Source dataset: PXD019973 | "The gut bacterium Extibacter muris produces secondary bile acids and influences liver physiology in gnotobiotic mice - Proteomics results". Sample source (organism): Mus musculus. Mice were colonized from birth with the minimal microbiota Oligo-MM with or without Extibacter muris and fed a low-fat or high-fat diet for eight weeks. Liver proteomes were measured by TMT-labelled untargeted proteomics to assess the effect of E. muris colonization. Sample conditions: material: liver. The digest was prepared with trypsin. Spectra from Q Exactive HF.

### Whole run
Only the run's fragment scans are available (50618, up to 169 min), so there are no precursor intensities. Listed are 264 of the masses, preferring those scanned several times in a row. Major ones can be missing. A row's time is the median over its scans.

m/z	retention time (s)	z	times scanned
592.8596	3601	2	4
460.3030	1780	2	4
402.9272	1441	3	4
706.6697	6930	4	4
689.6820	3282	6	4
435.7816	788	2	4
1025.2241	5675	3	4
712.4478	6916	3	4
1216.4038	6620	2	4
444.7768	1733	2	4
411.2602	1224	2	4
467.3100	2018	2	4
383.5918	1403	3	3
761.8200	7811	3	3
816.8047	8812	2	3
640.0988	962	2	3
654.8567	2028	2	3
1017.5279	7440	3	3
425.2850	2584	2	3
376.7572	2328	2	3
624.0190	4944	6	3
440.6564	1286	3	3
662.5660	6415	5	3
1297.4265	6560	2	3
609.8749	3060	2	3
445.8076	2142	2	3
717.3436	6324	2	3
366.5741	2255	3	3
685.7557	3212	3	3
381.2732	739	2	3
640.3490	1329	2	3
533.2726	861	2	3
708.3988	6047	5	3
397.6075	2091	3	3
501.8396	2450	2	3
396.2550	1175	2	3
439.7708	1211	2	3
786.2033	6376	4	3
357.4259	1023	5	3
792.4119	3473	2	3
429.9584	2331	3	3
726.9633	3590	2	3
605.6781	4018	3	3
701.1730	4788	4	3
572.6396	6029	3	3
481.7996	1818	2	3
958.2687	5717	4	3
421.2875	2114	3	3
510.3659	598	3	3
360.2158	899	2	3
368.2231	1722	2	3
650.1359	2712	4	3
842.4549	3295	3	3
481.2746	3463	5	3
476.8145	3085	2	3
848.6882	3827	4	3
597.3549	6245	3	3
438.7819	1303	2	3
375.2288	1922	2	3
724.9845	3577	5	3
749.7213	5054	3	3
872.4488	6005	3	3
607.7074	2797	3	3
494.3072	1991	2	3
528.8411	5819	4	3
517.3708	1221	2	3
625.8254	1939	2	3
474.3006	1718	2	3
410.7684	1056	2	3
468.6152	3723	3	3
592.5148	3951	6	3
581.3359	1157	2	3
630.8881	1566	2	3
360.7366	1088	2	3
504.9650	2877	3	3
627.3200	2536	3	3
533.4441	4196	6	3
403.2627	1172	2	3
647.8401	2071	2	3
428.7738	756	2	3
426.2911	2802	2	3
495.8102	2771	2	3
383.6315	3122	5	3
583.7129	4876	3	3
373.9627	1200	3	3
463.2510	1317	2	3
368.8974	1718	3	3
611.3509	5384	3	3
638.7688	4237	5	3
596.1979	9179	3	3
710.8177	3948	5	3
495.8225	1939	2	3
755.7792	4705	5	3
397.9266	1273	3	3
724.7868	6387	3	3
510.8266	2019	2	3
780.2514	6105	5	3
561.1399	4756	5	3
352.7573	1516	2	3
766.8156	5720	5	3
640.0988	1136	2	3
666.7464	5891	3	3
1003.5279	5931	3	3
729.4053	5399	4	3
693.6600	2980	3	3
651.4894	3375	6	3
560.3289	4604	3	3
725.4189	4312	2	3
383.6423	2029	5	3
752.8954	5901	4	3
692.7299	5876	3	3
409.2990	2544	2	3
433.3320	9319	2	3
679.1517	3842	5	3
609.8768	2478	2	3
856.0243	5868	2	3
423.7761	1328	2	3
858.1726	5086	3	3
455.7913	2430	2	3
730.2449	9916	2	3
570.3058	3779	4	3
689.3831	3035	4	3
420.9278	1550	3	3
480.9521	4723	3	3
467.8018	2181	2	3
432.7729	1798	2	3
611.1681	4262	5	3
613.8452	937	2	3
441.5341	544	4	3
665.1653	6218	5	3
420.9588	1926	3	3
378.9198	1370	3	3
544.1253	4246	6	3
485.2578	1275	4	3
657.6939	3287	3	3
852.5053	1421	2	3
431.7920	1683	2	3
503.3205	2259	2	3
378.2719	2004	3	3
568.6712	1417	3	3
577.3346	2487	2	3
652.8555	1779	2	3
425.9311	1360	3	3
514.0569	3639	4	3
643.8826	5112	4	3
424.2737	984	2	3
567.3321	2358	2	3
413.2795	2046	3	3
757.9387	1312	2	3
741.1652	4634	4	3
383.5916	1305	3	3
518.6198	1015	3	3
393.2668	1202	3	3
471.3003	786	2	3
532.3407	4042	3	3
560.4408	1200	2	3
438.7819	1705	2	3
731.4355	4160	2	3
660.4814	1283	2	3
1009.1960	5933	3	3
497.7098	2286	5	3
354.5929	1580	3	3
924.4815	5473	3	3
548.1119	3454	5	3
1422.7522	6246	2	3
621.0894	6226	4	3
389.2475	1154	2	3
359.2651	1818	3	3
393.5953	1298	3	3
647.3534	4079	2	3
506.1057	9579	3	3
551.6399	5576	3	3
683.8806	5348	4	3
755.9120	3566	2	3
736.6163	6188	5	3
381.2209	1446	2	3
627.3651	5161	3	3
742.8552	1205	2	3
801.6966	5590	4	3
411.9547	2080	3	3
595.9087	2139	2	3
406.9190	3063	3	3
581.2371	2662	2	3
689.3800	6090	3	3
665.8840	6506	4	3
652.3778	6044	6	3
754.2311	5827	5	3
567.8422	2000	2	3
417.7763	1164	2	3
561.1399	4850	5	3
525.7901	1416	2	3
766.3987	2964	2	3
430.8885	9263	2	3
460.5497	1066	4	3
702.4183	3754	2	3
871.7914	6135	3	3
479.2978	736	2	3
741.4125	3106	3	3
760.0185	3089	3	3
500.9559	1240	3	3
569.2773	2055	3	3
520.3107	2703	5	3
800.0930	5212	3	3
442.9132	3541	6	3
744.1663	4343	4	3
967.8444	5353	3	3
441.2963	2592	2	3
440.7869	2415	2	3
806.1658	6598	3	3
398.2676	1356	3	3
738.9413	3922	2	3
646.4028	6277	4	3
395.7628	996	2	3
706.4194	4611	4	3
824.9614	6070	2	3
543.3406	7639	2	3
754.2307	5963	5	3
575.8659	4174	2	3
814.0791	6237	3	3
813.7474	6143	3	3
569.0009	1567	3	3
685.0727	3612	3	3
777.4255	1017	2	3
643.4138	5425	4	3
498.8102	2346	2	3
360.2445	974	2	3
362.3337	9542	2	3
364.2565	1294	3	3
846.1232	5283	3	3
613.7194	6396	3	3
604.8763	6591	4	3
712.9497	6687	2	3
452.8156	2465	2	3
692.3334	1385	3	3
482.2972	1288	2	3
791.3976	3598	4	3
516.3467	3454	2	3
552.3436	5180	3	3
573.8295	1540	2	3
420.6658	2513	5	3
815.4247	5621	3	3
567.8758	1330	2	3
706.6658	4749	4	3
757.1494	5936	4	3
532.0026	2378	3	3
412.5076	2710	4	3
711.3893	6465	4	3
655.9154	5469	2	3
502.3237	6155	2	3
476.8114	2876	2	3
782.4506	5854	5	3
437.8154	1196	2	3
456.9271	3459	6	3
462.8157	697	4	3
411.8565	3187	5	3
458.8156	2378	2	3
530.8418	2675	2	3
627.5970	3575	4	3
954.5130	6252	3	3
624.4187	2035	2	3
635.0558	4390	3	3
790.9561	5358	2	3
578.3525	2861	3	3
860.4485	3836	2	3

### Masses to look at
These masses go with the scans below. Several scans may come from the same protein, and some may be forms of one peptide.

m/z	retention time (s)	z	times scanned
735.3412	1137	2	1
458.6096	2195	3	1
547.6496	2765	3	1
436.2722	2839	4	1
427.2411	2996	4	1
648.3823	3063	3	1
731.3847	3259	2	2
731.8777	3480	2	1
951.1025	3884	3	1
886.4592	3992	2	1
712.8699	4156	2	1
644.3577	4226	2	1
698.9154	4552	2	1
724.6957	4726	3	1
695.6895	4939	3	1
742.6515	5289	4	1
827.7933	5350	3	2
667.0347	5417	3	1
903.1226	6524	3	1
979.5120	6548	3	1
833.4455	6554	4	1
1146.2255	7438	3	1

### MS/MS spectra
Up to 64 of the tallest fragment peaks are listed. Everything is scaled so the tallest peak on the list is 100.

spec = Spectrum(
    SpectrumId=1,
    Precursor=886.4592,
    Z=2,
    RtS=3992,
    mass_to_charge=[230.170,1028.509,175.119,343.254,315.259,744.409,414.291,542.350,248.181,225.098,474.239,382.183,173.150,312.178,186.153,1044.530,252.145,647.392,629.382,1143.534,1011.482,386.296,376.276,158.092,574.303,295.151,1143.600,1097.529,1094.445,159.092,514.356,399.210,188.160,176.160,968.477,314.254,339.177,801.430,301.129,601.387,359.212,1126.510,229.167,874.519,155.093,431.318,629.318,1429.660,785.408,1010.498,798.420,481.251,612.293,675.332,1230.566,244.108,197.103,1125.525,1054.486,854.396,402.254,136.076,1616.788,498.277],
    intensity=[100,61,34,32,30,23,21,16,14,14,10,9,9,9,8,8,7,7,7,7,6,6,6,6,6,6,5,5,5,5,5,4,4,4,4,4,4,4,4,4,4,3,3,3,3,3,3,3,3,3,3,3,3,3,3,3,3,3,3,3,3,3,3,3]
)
Matched peaks: 175.12: y1+; 312.18: y2+; 399.21: y3+; 498.28: y4+; 629.32: y5+; 785.41: y7+; 1028.51: y9+; 1143.53: y10+; 1230.57: y11+; 1429.66: y13+; 343.25: b1+; 414.29: b2+; 542.35: b3+; 629.38: b4+; 744.41: b5+; 801.43: b6+; 1044.53: b8+; 1143.60: b9+; 158.09: y1-NH3+; 295.15: y2-NH3+; 382.18: y3-NH3+; 481.25: y4-NH3+; 612.29: y5-NH3+; 1010.50: y9-H2O+; 1011.48: y9-NH3+; 1125.53: y10-H2O+; 1126.51: y10-NH3+; 315.26: a1+; 386.30: a2+; 514.36: a3+; 601.39: a4+; 197.10: int SH-CO; 225.10: int SH; 244.11: int GW; 301.13: int GWG; 159.09: Imm-W; 230.17: intact tag
Rank 1: (+229.16)-LAQSN(+0.98)GWGVMVSHR
Assignment confidence: confident
Protein: Alpha-enolase (Eno1, P17182) (or a close relative)

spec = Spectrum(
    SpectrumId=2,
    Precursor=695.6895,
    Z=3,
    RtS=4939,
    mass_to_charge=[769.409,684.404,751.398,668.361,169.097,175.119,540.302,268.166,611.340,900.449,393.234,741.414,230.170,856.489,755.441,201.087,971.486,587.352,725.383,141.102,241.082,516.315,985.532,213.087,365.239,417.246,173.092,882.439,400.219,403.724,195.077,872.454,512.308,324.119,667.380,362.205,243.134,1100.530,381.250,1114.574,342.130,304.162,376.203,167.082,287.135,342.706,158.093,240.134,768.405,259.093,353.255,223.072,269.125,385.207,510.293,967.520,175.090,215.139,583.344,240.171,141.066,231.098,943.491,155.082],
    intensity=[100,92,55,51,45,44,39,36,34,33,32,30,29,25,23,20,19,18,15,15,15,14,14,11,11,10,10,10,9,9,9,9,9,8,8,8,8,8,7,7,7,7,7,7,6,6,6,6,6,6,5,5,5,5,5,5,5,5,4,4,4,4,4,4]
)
Matched peaks: 175.12: y1+; 304.16: y2+; 417.25: y3+; 516.32: y4+; 587.35: y5+; 684.40: y6+; 342.71: y6++; 755.44: y7+; 856.49: y8+; 985.53: y9+; 1114.57: y10+; 393.23: b1+; 540.30: b2+; 611.34: b3+; 668.36: b4+; 769.41: b5+; 900.45: b6+; 971.49: b7+; 1100.53: b8+; 158.09: y1-NH3+; 287.14: y2-NH3+; 400.22: y3-NH3+; 667.38: y6-NH3+; 967.52: y9-H2O+; 751.40: b5-H2O+; 882.44: b6-H2O+; 365.24: a1+; 512.31: a2+; 583.34: a3+; 741.41: a5+; 872.45: a6+; 943.49: a7+; 141.10: int AP-CO; 155.08: int TA-H2O; 169.10: int AP; 173.09: int TA; 201.09: int AE; 213.09: int ET-H2O; 215.14: int LE-CO; 231.10: int ET; 240.13: int APA; 241.08: int EE-H2O; 243.13: int LE; 259.09: int EE; 268.17: int PAV; 381.25: int PAVL; 510.29: int PAVLE; 230.17: intact tag
Rank 1: (+229.16)-YFAGTMAEETAPAVLER
Assignment confidence: confident
Protein: Regucalcin (Rgn, Q64374)

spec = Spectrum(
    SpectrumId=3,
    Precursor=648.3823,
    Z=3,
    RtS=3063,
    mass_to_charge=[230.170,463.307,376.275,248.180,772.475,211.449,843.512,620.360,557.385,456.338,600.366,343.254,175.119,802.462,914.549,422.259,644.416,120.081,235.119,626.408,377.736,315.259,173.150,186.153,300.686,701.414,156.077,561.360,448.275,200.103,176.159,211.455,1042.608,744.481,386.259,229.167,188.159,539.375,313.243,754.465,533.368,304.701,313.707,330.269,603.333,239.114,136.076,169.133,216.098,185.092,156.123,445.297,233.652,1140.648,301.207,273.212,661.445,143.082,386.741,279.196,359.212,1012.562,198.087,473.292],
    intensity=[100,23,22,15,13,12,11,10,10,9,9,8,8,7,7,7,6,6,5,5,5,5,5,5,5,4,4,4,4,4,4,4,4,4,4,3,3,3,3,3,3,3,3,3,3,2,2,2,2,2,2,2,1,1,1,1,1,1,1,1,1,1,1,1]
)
Matched peaks: 376.28: y1+; 463.31: y2+; 600.37: y3+; 300.69: y3++; 701.41: y4+; 802.46: y5+; 343.25: b1+; 456.34: b2+; 557.39: b3+; 644.42: b4+; 772.48: b5+; 843.51: b6+; 914.55: b7+; 1042.61: b8+; 445.30: y2-H2O+; 1012.56: y7-NH3+; 539.38: b3-H2O+; 626.41: b4-H2O+; 754.47: b5-H2O+; 315.26: a1+; 744.48: a5+; 230.17: intact tag
Rank 1: (+229.16)-LITSQAAQVTTHSK(+229.16)
Assignment confidence: confident
Protein: Microtubule-associated tumor suppressor 1 homolog (Mtus1, Q5HZI1)

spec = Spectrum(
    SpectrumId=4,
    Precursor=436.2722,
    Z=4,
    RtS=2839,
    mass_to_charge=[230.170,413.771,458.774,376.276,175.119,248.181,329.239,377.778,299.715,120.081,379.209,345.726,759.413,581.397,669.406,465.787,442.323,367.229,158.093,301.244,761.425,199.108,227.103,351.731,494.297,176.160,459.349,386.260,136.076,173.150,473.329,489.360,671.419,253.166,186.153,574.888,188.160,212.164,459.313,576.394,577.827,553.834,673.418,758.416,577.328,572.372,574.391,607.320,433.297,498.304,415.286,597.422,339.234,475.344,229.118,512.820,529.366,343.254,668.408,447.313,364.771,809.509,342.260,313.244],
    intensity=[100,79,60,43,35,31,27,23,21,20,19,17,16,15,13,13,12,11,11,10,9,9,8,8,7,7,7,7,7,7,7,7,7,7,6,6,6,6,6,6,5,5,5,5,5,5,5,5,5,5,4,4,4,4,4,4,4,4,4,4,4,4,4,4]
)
Matched peaks: 175.12: y1+; 345.73: y4++; 458.77: y6++; 329.24: b1+; 442.32: b2+; 299.72: b3++; 413.77: b5++; 158.09: y1-NH3+; 572.37: y3-NH3+; 673.42: y4-NH3+; 581.40: b3-NH3+; 809.51: b5-NH3+; 301.24: a1+; 498.30: int IRLD; 230.17: intact tag
Rank 1: (+229.16)-VIRLDPETGK(+229.16)R
Assignment confidence: confident
Protein: Regucalcin (Rgn, Q64374)

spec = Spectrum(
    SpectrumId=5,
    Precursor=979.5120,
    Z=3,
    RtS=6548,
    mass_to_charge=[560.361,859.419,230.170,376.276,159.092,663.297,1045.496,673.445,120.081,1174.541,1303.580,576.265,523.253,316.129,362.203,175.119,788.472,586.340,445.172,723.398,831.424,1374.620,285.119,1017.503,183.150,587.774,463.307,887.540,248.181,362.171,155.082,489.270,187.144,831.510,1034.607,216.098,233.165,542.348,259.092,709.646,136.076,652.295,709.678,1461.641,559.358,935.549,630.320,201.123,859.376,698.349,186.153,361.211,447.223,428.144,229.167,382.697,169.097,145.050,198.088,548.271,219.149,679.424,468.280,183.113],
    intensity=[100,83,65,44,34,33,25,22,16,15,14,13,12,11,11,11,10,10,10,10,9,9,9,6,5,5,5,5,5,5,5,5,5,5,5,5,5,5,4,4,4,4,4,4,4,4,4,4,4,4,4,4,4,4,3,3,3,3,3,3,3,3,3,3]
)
Matched peaks: 376.28: y1+; 463.31: y2+; 560.36: y3+; 673.45: y4+; 788.47: y5+; 887.54: y6+; 1034.61: y7+; 447.22: b2+; 576.27: b3+; 663.30: b4+; 859.42: b6+; 1045.50: b7+; 1174.54: b8+; 1303.58: b9+; 1374.62: b10+; 1461.64: b11+; 542.35: y3-H2O+; 362.20: a1+; 548.27: a3+; 831.42: a6+; 1017.50: a7+; 183.11: int SL-H2O; 198.09: int SQ-H2O; 201.12: int SL; 216.10: int SQ; 259.09: int EE; 316.13: int WE; 362.17: int FVD; 445.17: int WEE; 120.08: Imm-F; 159.09: Imm-W; 230.17: intact tag
Rank 1: (+229.16)-C(+57.02)GESPVWEEASQSLLFVDIPSK(+229.16)
Assignment confidence: confident
Protein: Regucalcin (Rgn, Q64374)

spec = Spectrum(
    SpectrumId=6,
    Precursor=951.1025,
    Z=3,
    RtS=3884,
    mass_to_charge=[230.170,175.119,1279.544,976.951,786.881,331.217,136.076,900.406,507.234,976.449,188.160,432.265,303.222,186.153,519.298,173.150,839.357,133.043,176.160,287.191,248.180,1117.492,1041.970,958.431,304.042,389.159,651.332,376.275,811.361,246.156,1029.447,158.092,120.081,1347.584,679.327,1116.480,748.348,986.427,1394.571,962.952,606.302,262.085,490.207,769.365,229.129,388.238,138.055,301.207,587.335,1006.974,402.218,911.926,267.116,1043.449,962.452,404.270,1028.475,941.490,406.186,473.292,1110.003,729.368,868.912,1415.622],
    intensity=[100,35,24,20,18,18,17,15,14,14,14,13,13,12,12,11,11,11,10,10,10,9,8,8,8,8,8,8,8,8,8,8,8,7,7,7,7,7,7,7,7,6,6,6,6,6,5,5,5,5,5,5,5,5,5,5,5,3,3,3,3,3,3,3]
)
Matched peaks: 175.12: y1+; 246.16: y2+; 406.19: y3+; 507.23: y4+; 606.30: y5+; 769.37: y6+; 900.41: y7+; 1029.45: y8+; 1116.48: y9+; 1279.54: y10+; 1394.57: y11+; 1006.97: y15++; 331.22: b1+; 432.27: b2+; 519.30: b3+; 679.33: b4+; 839.36: b5+; 986.43: b6+; 1043.45: b7+; 729.37: b9++; 786.88: b10++; 911.93: b12++; 976.45: b13++; 1041.97: b14++; 158.09: y1-NH3+; 229.13: y2-NH3+; 389.16: y3-NH3+; 490.21: y4-NH3+; 303.22: a1+; 404.27: a2+; 651.33: a4+; 811.36: a5+; 958.43: a6+; 262.09: int TC(+57.02); 473.29: int K(+229.16)D; 587.34: int GGK(+229.16)D; 120.08: Imm-F; 133.04: Imm-C(cam); 136.08: Imm-Y; 230.17: intact tag; 976.95: b13++ isotope; 1117.49: y9+ isotope
Rank 1: (+229.16)-TTSC(+57.02)C(+57.02)FGGK(+229.16)DYSEMYVTC(+57.02)AR
Assignment confidence: confident
Protein: Regucalcin (Rgn, Q64374)

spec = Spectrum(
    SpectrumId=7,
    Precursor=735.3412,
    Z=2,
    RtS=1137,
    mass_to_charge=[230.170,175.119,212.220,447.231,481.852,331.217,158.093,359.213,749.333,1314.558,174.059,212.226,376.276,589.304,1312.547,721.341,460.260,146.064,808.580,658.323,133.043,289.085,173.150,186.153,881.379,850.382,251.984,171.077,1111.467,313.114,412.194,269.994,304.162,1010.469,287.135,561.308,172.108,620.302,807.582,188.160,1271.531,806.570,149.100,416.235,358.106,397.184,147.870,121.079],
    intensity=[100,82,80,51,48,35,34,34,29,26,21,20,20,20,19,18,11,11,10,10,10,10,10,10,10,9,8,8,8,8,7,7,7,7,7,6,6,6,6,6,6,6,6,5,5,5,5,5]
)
Matched peaks: 175.12: y1+; 304.16: y2+; 620.30: y5+; 721.34: y6+; 881.38: y7+; 1111.47: y9+; 359.21: b1+; 460.26: b2+; 589.30: b3+; 749.33: b4+; 850.38: b5+; 158.09: y1-NH3+; 287.14: y2-NH3+; 331.22: a1+; 561.31: a3+; 133.04: Imm-C(cam); 230.17: intact tag
Rank 1: (+229.16)-ETEC(+57.02)TSTQER
Assignment confidence: confident
Protein: Neutrophilic granule protein (Ngp, O08692)

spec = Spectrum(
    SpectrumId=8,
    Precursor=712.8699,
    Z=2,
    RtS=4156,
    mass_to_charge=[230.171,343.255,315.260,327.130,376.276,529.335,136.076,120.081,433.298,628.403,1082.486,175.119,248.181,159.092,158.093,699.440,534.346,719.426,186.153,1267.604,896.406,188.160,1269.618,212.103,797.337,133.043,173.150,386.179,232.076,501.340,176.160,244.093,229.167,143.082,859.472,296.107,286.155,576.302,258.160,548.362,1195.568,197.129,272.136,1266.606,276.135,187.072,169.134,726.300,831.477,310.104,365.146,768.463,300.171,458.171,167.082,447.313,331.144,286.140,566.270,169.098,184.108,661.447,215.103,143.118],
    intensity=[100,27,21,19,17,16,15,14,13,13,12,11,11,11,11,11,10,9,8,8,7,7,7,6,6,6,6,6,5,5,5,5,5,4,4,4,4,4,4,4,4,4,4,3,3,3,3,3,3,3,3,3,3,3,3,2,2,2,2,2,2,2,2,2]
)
Matched peaks: 175.12: y1+; 566.27: y5+; 726.30: y6+; 797.34: y7+; 896.41: y8+; 1082.49: y9+; 343.26: b1+; 529.34: b2+; 628.40: b3+; 699.44: b4+; 859.47: b5+; 158.09: y1-NH3+; 272.14: y3-NH3+; 386.18: y4-NH3+; 315.26: a1+; 501.34: a2+; 831.48: a5+; 331.14: int VAC(+57.02); 133.04: Imm-C(cam); 136.08: Imm-Y; 159.09: Imm-W; 230.17: intact tag
Rank 1: (+229.16)-LWVAC(+57.02)YNGGR
Assignment confidence: confident
Protein: Regucalcin (Rgn, Q64374)

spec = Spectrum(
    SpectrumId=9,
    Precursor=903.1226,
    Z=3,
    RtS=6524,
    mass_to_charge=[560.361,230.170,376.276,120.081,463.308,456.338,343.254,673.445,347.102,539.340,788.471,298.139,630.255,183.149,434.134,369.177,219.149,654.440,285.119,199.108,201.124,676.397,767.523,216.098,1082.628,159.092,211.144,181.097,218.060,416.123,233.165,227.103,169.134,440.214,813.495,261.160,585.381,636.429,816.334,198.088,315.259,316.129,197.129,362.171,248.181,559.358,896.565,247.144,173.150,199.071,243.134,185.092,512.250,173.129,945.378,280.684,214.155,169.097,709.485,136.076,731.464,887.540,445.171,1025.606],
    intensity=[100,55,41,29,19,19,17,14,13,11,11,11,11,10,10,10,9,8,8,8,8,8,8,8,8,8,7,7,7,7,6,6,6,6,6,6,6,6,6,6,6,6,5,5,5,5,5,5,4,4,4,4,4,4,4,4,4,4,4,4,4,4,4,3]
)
Compared with scan 5, this peptide measures about 229.17 Da lighter. Shared peaks include that scan's y1+, y2+, y3+, y4+, y5+ and y6+. Moved by the same mass: scan 5's b2+ to 218.06, b3+ to 347.10, b4+ to 434.13, b6+ to 630.26, b7+ to 816.33.
Matched peaks: 376.28: y1+; 463.31: y2+; 560.36: y3+; 280.68: y3++; 673.45: y4+; 788.47: y5+; 887.54: y6+; 218.06: b2+; 347.10: b3+; 434.13: b4+; 630.26: b6+; 816.33: b7+; 945.38: b8+; 416.12: b4-H2O+; 169.13: int PV-CO; 173.13: int SL-CO; 183.15: int IP-CO; 185.09: int SP; 197.13: int PV; 198.09: int SQ-H2O; 201.12: int SL; 211.14: int IP; 216.10: int SQ; 219.15: int FV-CO; 233.17: int LF-CO; 247.14: int FV; 261.16: int LF; 316.13: int WE; 362.17: int FVD; 445.17: int WEE; 512.25: int PVWE; 120.08: Imm-F; 159.09: Imm-W; 230.17: intact tag
Rank 1: C(+57.02)GESPVWEEASQSLLFVDIPSK(+229.16)
Assignment confidence: confident
Protein: Regucalcin (Rgn, Q64374)

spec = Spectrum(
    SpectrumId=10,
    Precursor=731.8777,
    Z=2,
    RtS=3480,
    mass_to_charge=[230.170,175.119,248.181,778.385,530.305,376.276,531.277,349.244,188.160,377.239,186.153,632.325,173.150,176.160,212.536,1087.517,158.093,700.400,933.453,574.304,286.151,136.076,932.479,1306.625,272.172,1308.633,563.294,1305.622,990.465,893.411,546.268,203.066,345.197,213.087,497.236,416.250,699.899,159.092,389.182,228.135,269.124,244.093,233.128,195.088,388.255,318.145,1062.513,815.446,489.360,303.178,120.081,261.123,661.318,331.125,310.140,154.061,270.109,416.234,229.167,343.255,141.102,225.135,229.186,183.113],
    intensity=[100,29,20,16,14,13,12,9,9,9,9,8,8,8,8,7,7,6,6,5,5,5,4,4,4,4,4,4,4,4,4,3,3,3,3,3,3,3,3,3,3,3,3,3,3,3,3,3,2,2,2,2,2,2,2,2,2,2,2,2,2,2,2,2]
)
Matched peaks: 175.12: y1+; 303.18: y2+; 530.31: y4+; 932.48: y8+; 416.25: b1+; 531.28: b2+; 632.33: b3+; 933.45: b6+; 158.09: y1-NH3+; 286.15: y2-NH3+; 388.26: a1+; 331.13: int SN(+0.98)Q; 159.09: Imm-W; 230.17: intact tag
Rank 1: (+229.16)-WDTVSN(+0.98)QVQR
Assignment confidence: confident
Protein: Regucalcin (Rgn, Q64374)

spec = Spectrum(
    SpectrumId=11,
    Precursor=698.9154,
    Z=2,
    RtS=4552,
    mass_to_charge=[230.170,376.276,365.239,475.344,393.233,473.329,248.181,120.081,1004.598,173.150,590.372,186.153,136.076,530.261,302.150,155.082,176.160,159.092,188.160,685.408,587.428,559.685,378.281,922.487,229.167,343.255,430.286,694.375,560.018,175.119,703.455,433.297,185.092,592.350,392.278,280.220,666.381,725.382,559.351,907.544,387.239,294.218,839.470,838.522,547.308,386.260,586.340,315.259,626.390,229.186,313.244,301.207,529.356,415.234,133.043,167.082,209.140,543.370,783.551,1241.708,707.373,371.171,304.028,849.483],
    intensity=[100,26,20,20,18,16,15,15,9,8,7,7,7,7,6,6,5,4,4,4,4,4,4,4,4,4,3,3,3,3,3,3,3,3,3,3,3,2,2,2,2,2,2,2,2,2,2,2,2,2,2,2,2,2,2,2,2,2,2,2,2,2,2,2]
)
Matched peaks: 376.28: y1+; 475.34: y2+; 590.37: y3+; 703.46: y4+; 907.54: y6+; 1004.60: y7+; 393.23: b1+; 547.31: b3+; 694.38: b4+; 922.49: b6+; 365.24: a1+; 666.38: a4+; 302.15: int PGF; 415.23: int PGFI; 530.26: int PGFID; 120.08: Imm-F; 136.08: Imm-Y; 230.17: intact tag
Rank 1: (+229.16)-YPGFIDVK(+229.16)
Assignment confidence: confident
Protein: Arylacetamide deacetylase (Aadac, Q99PG0)

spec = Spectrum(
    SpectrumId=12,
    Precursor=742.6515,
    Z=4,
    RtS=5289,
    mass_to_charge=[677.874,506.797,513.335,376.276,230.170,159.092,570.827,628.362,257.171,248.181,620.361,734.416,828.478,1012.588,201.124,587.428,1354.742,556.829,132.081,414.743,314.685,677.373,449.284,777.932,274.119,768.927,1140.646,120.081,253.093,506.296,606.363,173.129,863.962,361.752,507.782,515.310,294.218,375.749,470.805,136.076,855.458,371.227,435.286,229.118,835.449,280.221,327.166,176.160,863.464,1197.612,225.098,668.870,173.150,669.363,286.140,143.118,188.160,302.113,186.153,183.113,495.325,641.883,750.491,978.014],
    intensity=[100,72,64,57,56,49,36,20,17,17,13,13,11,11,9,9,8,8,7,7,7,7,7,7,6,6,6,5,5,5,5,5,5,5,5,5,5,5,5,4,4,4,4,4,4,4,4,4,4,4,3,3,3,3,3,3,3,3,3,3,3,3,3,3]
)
Matched peaks: 376.28: y1+; 513.34: y2+; 257.17: y2++; 628.36: y3+; 314.69: y3++; 371.23: y4++; 828.48: y5+; 414.74: y5++; 507.78: y6++; 587.43: b1+; 294.22: b1++; 750.49: b2+; 375.75: b2++; 449.28: b3++; 1012.59: b4+; 506.80: b4++; 1140.65: b5+; 570.83: b5++; 620.36: b6++; 1354.74: b7+; 677.87: b7++; 734.42: b8++; 777.93: b9++; 863.46: b11++; 495.33: y2-H2O+; 668.87: b7-H2O++; 669.36: b7-NH3++; 768.93: b9-H2O++; 173.13: int IS-CO; 183.11: int IS-H2O; 201.12: int IS; 225.10: int DH-CO; 229.12: int DI; 253.09: int DH; 274.12: int WS; 286.14: int GLD; 302.11: int DW; 120.08: Imm-F; 136.08: Imm-Y; 159.09: Imm-W; 230.17: intact tag; 863.96: b11++ isotope
Rank 1: (+229.16)-K(+229.16)YFDQVDISNGLDWSLDHK(+229.16)
Assignment confidence: confident
Protein: Regucalcin (Rgn, Q64374)

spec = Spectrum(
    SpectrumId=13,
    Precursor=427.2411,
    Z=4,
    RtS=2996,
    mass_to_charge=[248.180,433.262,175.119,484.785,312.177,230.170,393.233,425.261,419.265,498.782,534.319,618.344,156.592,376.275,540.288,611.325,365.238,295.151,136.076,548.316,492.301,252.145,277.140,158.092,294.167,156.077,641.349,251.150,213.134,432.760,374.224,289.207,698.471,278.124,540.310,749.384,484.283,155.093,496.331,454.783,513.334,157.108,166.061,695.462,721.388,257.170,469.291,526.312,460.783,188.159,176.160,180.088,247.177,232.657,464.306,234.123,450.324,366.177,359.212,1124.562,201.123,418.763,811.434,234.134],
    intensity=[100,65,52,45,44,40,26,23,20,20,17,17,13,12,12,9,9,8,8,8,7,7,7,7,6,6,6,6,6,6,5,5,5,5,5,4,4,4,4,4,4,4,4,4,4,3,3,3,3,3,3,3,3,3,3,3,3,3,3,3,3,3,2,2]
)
Matched peaks: 175.12: y1+; 312.18: y2+; 156.59: y2++; 425.26: y3+; 213.13: y3++; 611.33: y5+; 157.11: y1-H2O+; 158.09: y1-NH3+; 294.17: y2-H2O+; 295.15: y2-NH3+; 230.17: intact tag
Rank 1: (+229.16)-MM(+15.99)K(+229.16)DLEGLHR isolated at M+2
Assignment confidence: possible
Competing matches: (+229.16)-M(+15.99)MK(+229.16)DLEGLHR isolated at M+2, possible
These differ only in where the modification sits.
Protein: Stromal interaction molecule 1 (Stim1, P70302)

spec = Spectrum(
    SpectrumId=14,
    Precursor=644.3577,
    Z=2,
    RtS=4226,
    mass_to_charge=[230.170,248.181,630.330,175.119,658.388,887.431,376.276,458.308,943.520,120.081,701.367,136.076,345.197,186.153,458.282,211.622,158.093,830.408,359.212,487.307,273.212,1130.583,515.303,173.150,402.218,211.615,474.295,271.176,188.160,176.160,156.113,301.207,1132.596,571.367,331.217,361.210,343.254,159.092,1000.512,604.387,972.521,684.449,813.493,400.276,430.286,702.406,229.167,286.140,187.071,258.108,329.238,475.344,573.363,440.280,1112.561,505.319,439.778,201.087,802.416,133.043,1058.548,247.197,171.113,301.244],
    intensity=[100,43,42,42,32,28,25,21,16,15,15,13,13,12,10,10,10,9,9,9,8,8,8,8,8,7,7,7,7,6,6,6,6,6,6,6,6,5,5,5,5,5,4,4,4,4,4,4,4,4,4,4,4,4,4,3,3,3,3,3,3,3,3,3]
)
Matched peaks: 175.12: y1+; 458.31: y4+; 658.39: y6+; 943.52: y9+; 345.20: b1+; 402.22: b2+; 515.30: b3+; 630.33: b4+; 701.37: b5+; 830.41: b6+; 887.43: b7+; 1000.51: b8+; 158.09: y1-NH3+; 271.18: y2-NH3+; 487.31: a3+; 802.42: a6+; 972.52: a8+; 258.11: int AEG; 286.14: int GLN(+0.98); 230.17: intact tag
Rank 1: (+229.16)-DGLN(+0.98)AEGLLR
Assignment confidence: confident
Protein: Regucalcin (Rgn, Q64374)

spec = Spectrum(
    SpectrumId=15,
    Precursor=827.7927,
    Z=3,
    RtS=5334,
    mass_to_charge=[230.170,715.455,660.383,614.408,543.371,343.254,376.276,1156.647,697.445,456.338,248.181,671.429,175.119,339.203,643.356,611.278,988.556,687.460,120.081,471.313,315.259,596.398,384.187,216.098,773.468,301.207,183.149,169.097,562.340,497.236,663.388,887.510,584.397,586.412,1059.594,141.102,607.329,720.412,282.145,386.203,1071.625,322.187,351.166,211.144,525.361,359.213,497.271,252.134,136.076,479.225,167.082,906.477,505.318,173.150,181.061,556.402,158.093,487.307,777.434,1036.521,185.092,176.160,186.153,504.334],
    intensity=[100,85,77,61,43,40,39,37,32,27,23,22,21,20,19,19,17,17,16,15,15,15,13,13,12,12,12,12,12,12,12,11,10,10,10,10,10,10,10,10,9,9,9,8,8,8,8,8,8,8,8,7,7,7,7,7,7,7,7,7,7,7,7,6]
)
Matched peaks: 175.12: y1+; 322.19: y2+; 660.38: y5+; 773.47: y6+; 887.51: y7+; 988.56: y8+; 1059.59: y9+; 1156.65: y10+; 343.25: b1+; 456.34: b2+; 543.37: b3+; 614.41: b4+; 715.46: b5+; 158.09: y1-NH3+; 643.36: y5-NH3+; 525.36: b3-H2O+; 596.40: b4-H2O+; 697.45: b5-H2O+; 315.26: a1+; 586.41: a4+; 687.46: a5+; 141.10: int PA-CO; 167.08: int PS-H2O; 169.10: int PA; 183.15: int IP-CO; 185.09: int PS; 211.14: int IP; 216.10: int SQ; 282.15: int PPS; 339.20: int PLQ; 384.19: int NPAT; 497.24: int PPSSQ; 497.27: int PATNI; 611.28: int PPSSQN; 120.08: Imm-F; 230.17: intact tag
Rank 1: (+229.16)-LLSATPPSSQNPATNIPLQFR
Assignment confidence: confident
Protein: Neutrophilic granule protein (Ngp, O08692)

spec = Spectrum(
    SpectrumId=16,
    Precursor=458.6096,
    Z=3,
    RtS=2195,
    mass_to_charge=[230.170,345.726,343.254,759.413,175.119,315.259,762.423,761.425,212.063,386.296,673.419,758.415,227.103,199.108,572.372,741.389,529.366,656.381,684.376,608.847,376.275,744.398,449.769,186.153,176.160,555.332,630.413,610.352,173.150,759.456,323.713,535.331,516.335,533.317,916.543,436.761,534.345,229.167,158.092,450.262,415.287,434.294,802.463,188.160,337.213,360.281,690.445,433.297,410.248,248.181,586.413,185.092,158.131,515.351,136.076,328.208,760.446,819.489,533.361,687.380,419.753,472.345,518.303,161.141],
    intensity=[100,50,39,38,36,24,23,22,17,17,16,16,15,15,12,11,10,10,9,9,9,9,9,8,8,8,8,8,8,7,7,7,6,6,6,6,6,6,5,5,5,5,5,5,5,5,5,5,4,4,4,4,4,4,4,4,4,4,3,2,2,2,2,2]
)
Matched peaks: 175.12: y1+; 690.45: y4+; 345.73: y4++; 819.49: y5+; 410.25: y5++; 916.54: y6+; 343.25: b1+; 555.33: b3+; 684.38: b4+; 158.09: y1-NH3+; 515.35: y2-NH3+; 572.37: y3-NH3+; 673.42: y4-NH3+; 337.21: y4-NH3++; 802.46: y5-NH3+; 449.77: y6-H2O++; 450.26: y6-NH3++; 315.26: a1+; 656.38: a4+; 516.34: int TGK(+229.16); 230.17: intact tag
Rank 1: (+229.16)-LDPETGK(+229.16)R
Assignment confidence: confident
Protein: Regucalcin (Rgn, Q64374)

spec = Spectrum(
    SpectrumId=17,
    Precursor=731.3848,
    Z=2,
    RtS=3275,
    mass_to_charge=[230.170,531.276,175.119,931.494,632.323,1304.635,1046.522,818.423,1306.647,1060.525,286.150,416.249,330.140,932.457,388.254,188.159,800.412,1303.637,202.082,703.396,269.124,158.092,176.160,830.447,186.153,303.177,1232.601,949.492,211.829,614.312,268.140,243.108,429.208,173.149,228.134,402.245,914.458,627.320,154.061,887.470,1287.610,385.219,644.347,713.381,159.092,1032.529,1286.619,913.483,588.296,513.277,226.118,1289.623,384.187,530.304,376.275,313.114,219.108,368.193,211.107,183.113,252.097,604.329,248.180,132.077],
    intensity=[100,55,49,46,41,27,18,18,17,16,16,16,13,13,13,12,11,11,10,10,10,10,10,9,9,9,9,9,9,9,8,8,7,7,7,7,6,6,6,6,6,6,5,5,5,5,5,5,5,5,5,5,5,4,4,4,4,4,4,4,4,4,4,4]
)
Compared with scan 10, this peptide measures about 0.99 Da lighter. The peaks in common include that scan's b1+, b2+, b3+, y1+, y2+ and y4+. Moved by the same mass: that scan's b6+ to 932.46, y8+ to 931.49.
Matched peaks: 175.12: y1+; 303.18: y2+; 402.25: y3+; 530.30: y4+; 644.35: y5+; 830.45: y7+; 931.49: y8+; 1046.52: y9+; 416.25: b1+; 531.28: b2+; 632.32: b3+; 818.42: b5+; 932.46: b6+; 1060.53: b7+; 158.09: y1-NH3+; 286.15: y2-NH3+; 385.22: y3-NH3+; 513.28: y4-NH3+; 627.32: y5-NH3+; 913.48: y8-H2O+; 614.31: b3-H2O+; 713.38: b4-H2O+; 800.41: b5-H2O+; 914.46: b6-H2O+; 388.25: a1+; 604.33: a3+; 1032.53: a7+; 202.08: int SN; 228.13: int QV; 243.11: int NQ; 330.14: int SNQ; 429.21: int VSNQ; 159.09: Imm-W; 230.17: intact tag
Rank 1: (+229.16)-WDTVSNQVQR
Assignment confidence: confident
Protein: Regucalcin (Rgn, Q64374)

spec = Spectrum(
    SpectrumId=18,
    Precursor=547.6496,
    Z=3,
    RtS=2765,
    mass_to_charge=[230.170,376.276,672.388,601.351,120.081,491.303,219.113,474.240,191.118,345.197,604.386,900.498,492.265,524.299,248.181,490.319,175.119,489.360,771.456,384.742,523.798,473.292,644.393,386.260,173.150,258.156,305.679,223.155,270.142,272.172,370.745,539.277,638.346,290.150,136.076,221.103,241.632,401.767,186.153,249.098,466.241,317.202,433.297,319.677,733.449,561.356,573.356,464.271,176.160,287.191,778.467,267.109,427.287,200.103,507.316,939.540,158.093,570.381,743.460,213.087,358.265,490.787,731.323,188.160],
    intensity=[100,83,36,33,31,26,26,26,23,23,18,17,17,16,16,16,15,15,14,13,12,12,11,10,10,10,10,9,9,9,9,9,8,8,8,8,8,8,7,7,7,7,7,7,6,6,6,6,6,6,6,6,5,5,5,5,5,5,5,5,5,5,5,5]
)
Matched peaks: 376.28: y1+; 491.30: y2+; 604.39: y3+; 287.19: b1+; 386.26: b2+; 473.29: b3+; 601.35: b4+; 672.39: b5+; 771.46: b6+; 900.50: b7+; 358.27: a2+; 573.36: a4+; 644.39: a5+; 743.46: a6+; 230.17: intact tag
Rank 1: (+229.16)-GVSQAVEHIN(+0.98)K(+229.16)
Assignment confidence: confident
Protein: Alpha-enolase (Eno1, P17182)

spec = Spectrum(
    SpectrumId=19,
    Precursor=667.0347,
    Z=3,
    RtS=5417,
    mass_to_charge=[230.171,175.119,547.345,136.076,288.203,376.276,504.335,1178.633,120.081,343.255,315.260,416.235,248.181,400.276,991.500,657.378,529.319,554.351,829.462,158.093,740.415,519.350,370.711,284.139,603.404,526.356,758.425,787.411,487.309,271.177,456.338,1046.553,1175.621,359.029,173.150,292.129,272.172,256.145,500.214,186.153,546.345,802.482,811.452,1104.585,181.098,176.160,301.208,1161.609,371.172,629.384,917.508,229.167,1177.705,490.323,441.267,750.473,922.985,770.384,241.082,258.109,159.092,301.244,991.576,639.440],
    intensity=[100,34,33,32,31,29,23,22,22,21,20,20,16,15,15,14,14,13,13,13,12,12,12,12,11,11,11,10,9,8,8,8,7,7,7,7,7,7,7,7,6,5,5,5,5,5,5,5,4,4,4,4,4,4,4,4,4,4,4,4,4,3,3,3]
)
Matched peaks: 376.28: y1+; 504.34: y2+; 603.40: y3+; 750.47: y4+; 301.21: b1+; 416.24: b2+; 529.32: b3+; 657.38: b4+; 758.43: b5+; 829.46: b6+; 487.31: y2-NH3+; 740.42: b5-H2O+; 811.45: b6-H2O+; 629.38: a4+; 120.08: Imm-F; 136.08: Imm-Y; 230.17: intact tag
Rank 1: (+229.16)-ADLQTAYQEFVQK(+229.16)
Assignment confidence: confident
Protein: Microtubule-associated tumor suppressor 1 homolog (Mtus1, Q5HZI1)

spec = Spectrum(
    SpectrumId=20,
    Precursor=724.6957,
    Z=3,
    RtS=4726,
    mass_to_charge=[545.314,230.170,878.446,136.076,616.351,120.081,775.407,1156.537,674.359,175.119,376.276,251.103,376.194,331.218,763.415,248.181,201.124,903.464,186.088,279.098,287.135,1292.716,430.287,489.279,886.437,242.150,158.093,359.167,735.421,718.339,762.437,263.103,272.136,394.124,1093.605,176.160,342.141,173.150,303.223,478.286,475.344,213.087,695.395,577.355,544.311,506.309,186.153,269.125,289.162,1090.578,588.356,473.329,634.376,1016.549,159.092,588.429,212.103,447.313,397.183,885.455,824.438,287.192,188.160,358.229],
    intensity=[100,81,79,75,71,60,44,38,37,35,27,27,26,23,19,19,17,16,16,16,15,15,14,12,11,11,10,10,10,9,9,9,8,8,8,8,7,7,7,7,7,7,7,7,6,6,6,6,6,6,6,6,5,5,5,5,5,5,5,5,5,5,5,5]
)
Matched peaks: 175.12: y1+; 289.16: y2+; 376.19: y3+; 489.28: y4+; 674.36: y6+; 775.41: y7+; 903.46: y8+; 1016.55: y9+; 331.22: b1+; 430.29: b2+; 545.31: b3+; 616.35: b4+; 763.42: b5+; 878.45: b6+; 1156.54: b8+; 158.09: y1-NH3+; 272.14: y2-NH3+; 359.17: y3-NH3+; 885.46: y8-H2O+; 886.44: y8-NH3+; 303.22: a1+; 588.36: a4+; 735.42: a5+; 186.09: int GQ; 201.12: int IS; 242.15: int LQ; 251.10: int DY-CO; 263.10: int FD; 269.13: int QTG-H2O; 279.10: int DY; 287.14: int QTG; 394.12: int DYD; 120.08: Imm-F; 136.08: Imm-Y; 230.17: intact tag
Rank 1: (+229.16)-TVDAFDYDLQTGQISNR
Assignment confidence: confident
Protein: Regucalcin (Rgn, Q64374)

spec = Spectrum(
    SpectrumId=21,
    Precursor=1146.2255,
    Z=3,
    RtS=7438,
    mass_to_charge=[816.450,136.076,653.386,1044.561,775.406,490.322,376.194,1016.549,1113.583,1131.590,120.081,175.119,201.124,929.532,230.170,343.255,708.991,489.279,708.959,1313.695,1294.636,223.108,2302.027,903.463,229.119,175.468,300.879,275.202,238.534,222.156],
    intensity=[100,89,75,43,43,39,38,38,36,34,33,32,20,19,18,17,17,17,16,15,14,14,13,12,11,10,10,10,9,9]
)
Compared with scan 20, this peptide measures about 1264.59 Da heavier. The peaks in common include that scan's y1+, y3+, y4+, y7+, y8+ and y9+.
Matched peaks: 175.12: y1+; 376.19: y3+; 489.28: y4+; 775.41: y7+; 903.46: y8+; 1016.55: y9+; 1294.64: y11+; 343.26: b1+; 490.32: b2+; 653.39: b3+; 816.45: b4+; 929.53: b5+; 1044.56: b6+; 1131.59: b7+; 1113.58: b7-H2O+; 1313.70: b9-H2O+; 201.12: int SL; 229.12: int ID; 120.08: Imm-F; 136.08: Imm-Y; 230.17: intact tag
Rank 1: (+229.16)-IFYYIDSLSYTVDAFDYDLQTGQISNR
Assignment confidence: probable
Protein: Regucalcin (Rgn, Q64374)

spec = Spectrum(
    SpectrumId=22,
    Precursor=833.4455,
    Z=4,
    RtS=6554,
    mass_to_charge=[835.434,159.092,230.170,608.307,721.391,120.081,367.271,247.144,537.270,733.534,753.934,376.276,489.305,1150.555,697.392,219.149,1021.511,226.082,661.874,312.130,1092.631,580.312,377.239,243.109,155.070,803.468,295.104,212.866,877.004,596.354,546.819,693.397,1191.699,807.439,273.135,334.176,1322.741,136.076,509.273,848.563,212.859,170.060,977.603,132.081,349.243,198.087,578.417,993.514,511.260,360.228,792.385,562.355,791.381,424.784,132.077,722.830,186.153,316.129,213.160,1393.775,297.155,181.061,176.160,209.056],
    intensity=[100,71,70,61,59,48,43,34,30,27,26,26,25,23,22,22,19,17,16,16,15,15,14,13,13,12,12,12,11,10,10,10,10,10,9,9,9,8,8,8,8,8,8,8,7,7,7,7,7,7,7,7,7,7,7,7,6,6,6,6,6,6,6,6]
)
Matched peaks: 376.28: y1+; 733.53: y2+; 367.27: y2++; 848.56: y3+; 424.78: y3++; 977.60: y4+; 489.31: y4++; 1092.63: y5+; 546.82: y5++; 1191.70: y6+; 596.35: y6++; 1322.74: y7+; 661.87: y7++; 1393.78: y8+; 697.39: y8++; 753.93: y9++; 803.47: y10++; 877.00: y11++; 377.24: b1+; 537.27: b2+; 608.31: b3+; 721.39: b4+; 835.43: b5+; 1021.51: b6+; 1150.56: b7+; 349.24: a1+; 509.27: a2+; 580.31: a3+; 693.40: a4+; 807.44: a5+; 993.51: a6+; 213.16: int VL; 219.15: int VF-CO; 243.11: int NQ; 247.14: int VF; 316.13: int WE; 334.18: int SVF; 360.23: int FVL; 120.08: Imm-F; 159.09: Imm-W; 230.17: intact tag
Rank 1: (+229.16)-FC(+57.02)ALNWENQSVFVLAMVDEDK(+229.16)K(+229.16)
Assignment confidence: confident
Protein: Regucalcin (Rgn, Q64374)

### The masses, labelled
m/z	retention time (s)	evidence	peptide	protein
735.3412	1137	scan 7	(+229.16)-ETEC(+57.02)TSTQER	Ngp
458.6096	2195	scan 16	(+229.16)-LDPETGK(+229.16)R	Rgn
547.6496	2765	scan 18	(+229.16)-GVSQAVEHIN(+0.98)K(+229.16)	Eno1
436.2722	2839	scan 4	(+229.16)-VIRLDPETGK(+229.16)R	Rgn
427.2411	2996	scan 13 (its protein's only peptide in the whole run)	(+229.16)-MM(+15.99)K(+229.16)DLEGLHR isolated at M+2 (site uncertain)	Stim1 (rests on one peptide)
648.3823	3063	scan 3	(+229.16)-LITSQAAQVTTHSK(+229.16)	Mtus1
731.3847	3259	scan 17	(+229.16)-WDTVSNQVQR	Rgn
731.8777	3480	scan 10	(+229.16)-WDTVSN(+0.98)QVQR	Rgn
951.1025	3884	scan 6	(+229.16)-TTSC(+57.02)C(+57.02)FGGK(+229.16)DYSEMYVTC(+57.02)AR	Rgn
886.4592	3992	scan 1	(+229.16)-LAQSN(+0.98)GWGVMVSHR	Eno1 (or a close relative)
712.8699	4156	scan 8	(+229.16)-LWVAC(+57.02)YNGGR	Rgn
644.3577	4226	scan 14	(+229.16)-DGLN(+0.98)AEGLLR	Rgn
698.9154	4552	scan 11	(+229.16)-YPGFIDVK(+229.16)	Aadac
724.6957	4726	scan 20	(+229.16)-TVDAFDYDLQTGQISNR	Rgn
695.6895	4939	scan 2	(+229.16)-YFAGTMAEETAPAVLER	Rgn
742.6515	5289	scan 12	(+229.16)-K(+229.16)YFDQVDISNGLDWSLDHK(+229.16)	Rgn
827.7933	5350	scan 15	(+229.16)-LLSATPPSSQNPATNIPLQFR	Ngp
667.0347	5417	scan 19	(+229.16)-ADLQTAYQEFVQK(+229.16)	Mtus1
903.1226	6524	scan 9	C(+57.02)GESPVWEEASQSLLFVDIPSK(+229.16)	Rgn
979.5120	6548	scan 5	(+229.16)-C(+57.02)GESPVWEEASQSLLFVDIPSK(+229.16)	Rgn
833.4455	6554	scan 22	(+229.16)-FC(+57.02)ALNWENQSVFVLAMVDEDK(+229.16)K(+229.16)	Rgn
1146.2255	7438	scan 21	(+229.16)-IFYYIDSLSYTVDAFDYDLQTGQISNR	Rgn

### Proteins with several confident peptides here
- Scans 1 and 18: 2 peptides of Alpha-enolase (Eno1, P17182). These scans cover residues 61-71 and 359-372 of its 434 residues. 1 of the peptides could also come from a close relative.
- Scans 2, 4, 5, 6, 8, 9, 10, 12, 14, 16, 17, 20, 21 and 22: 12 peptides of Regucalcin (Rgn, Q64374). These scans cover residues 16-37, 42-51, 77-98, 113-129, 145-190, 214-234 and 245-274 of its 299 residues.
- Scans 3 and 19: 2 peptides of Microtubule-associated tumor suppressor 1 homolog (Mtus1, Q5HZI1). These scans cover residues 574-587 and 919-931 of its 1210 residues.
- Scans 7 and 15: 2 peptides of Neutrophilic granule protein (Ngp, O08692). These scans cover residues 50-70 and 73-82 of its 167 residues.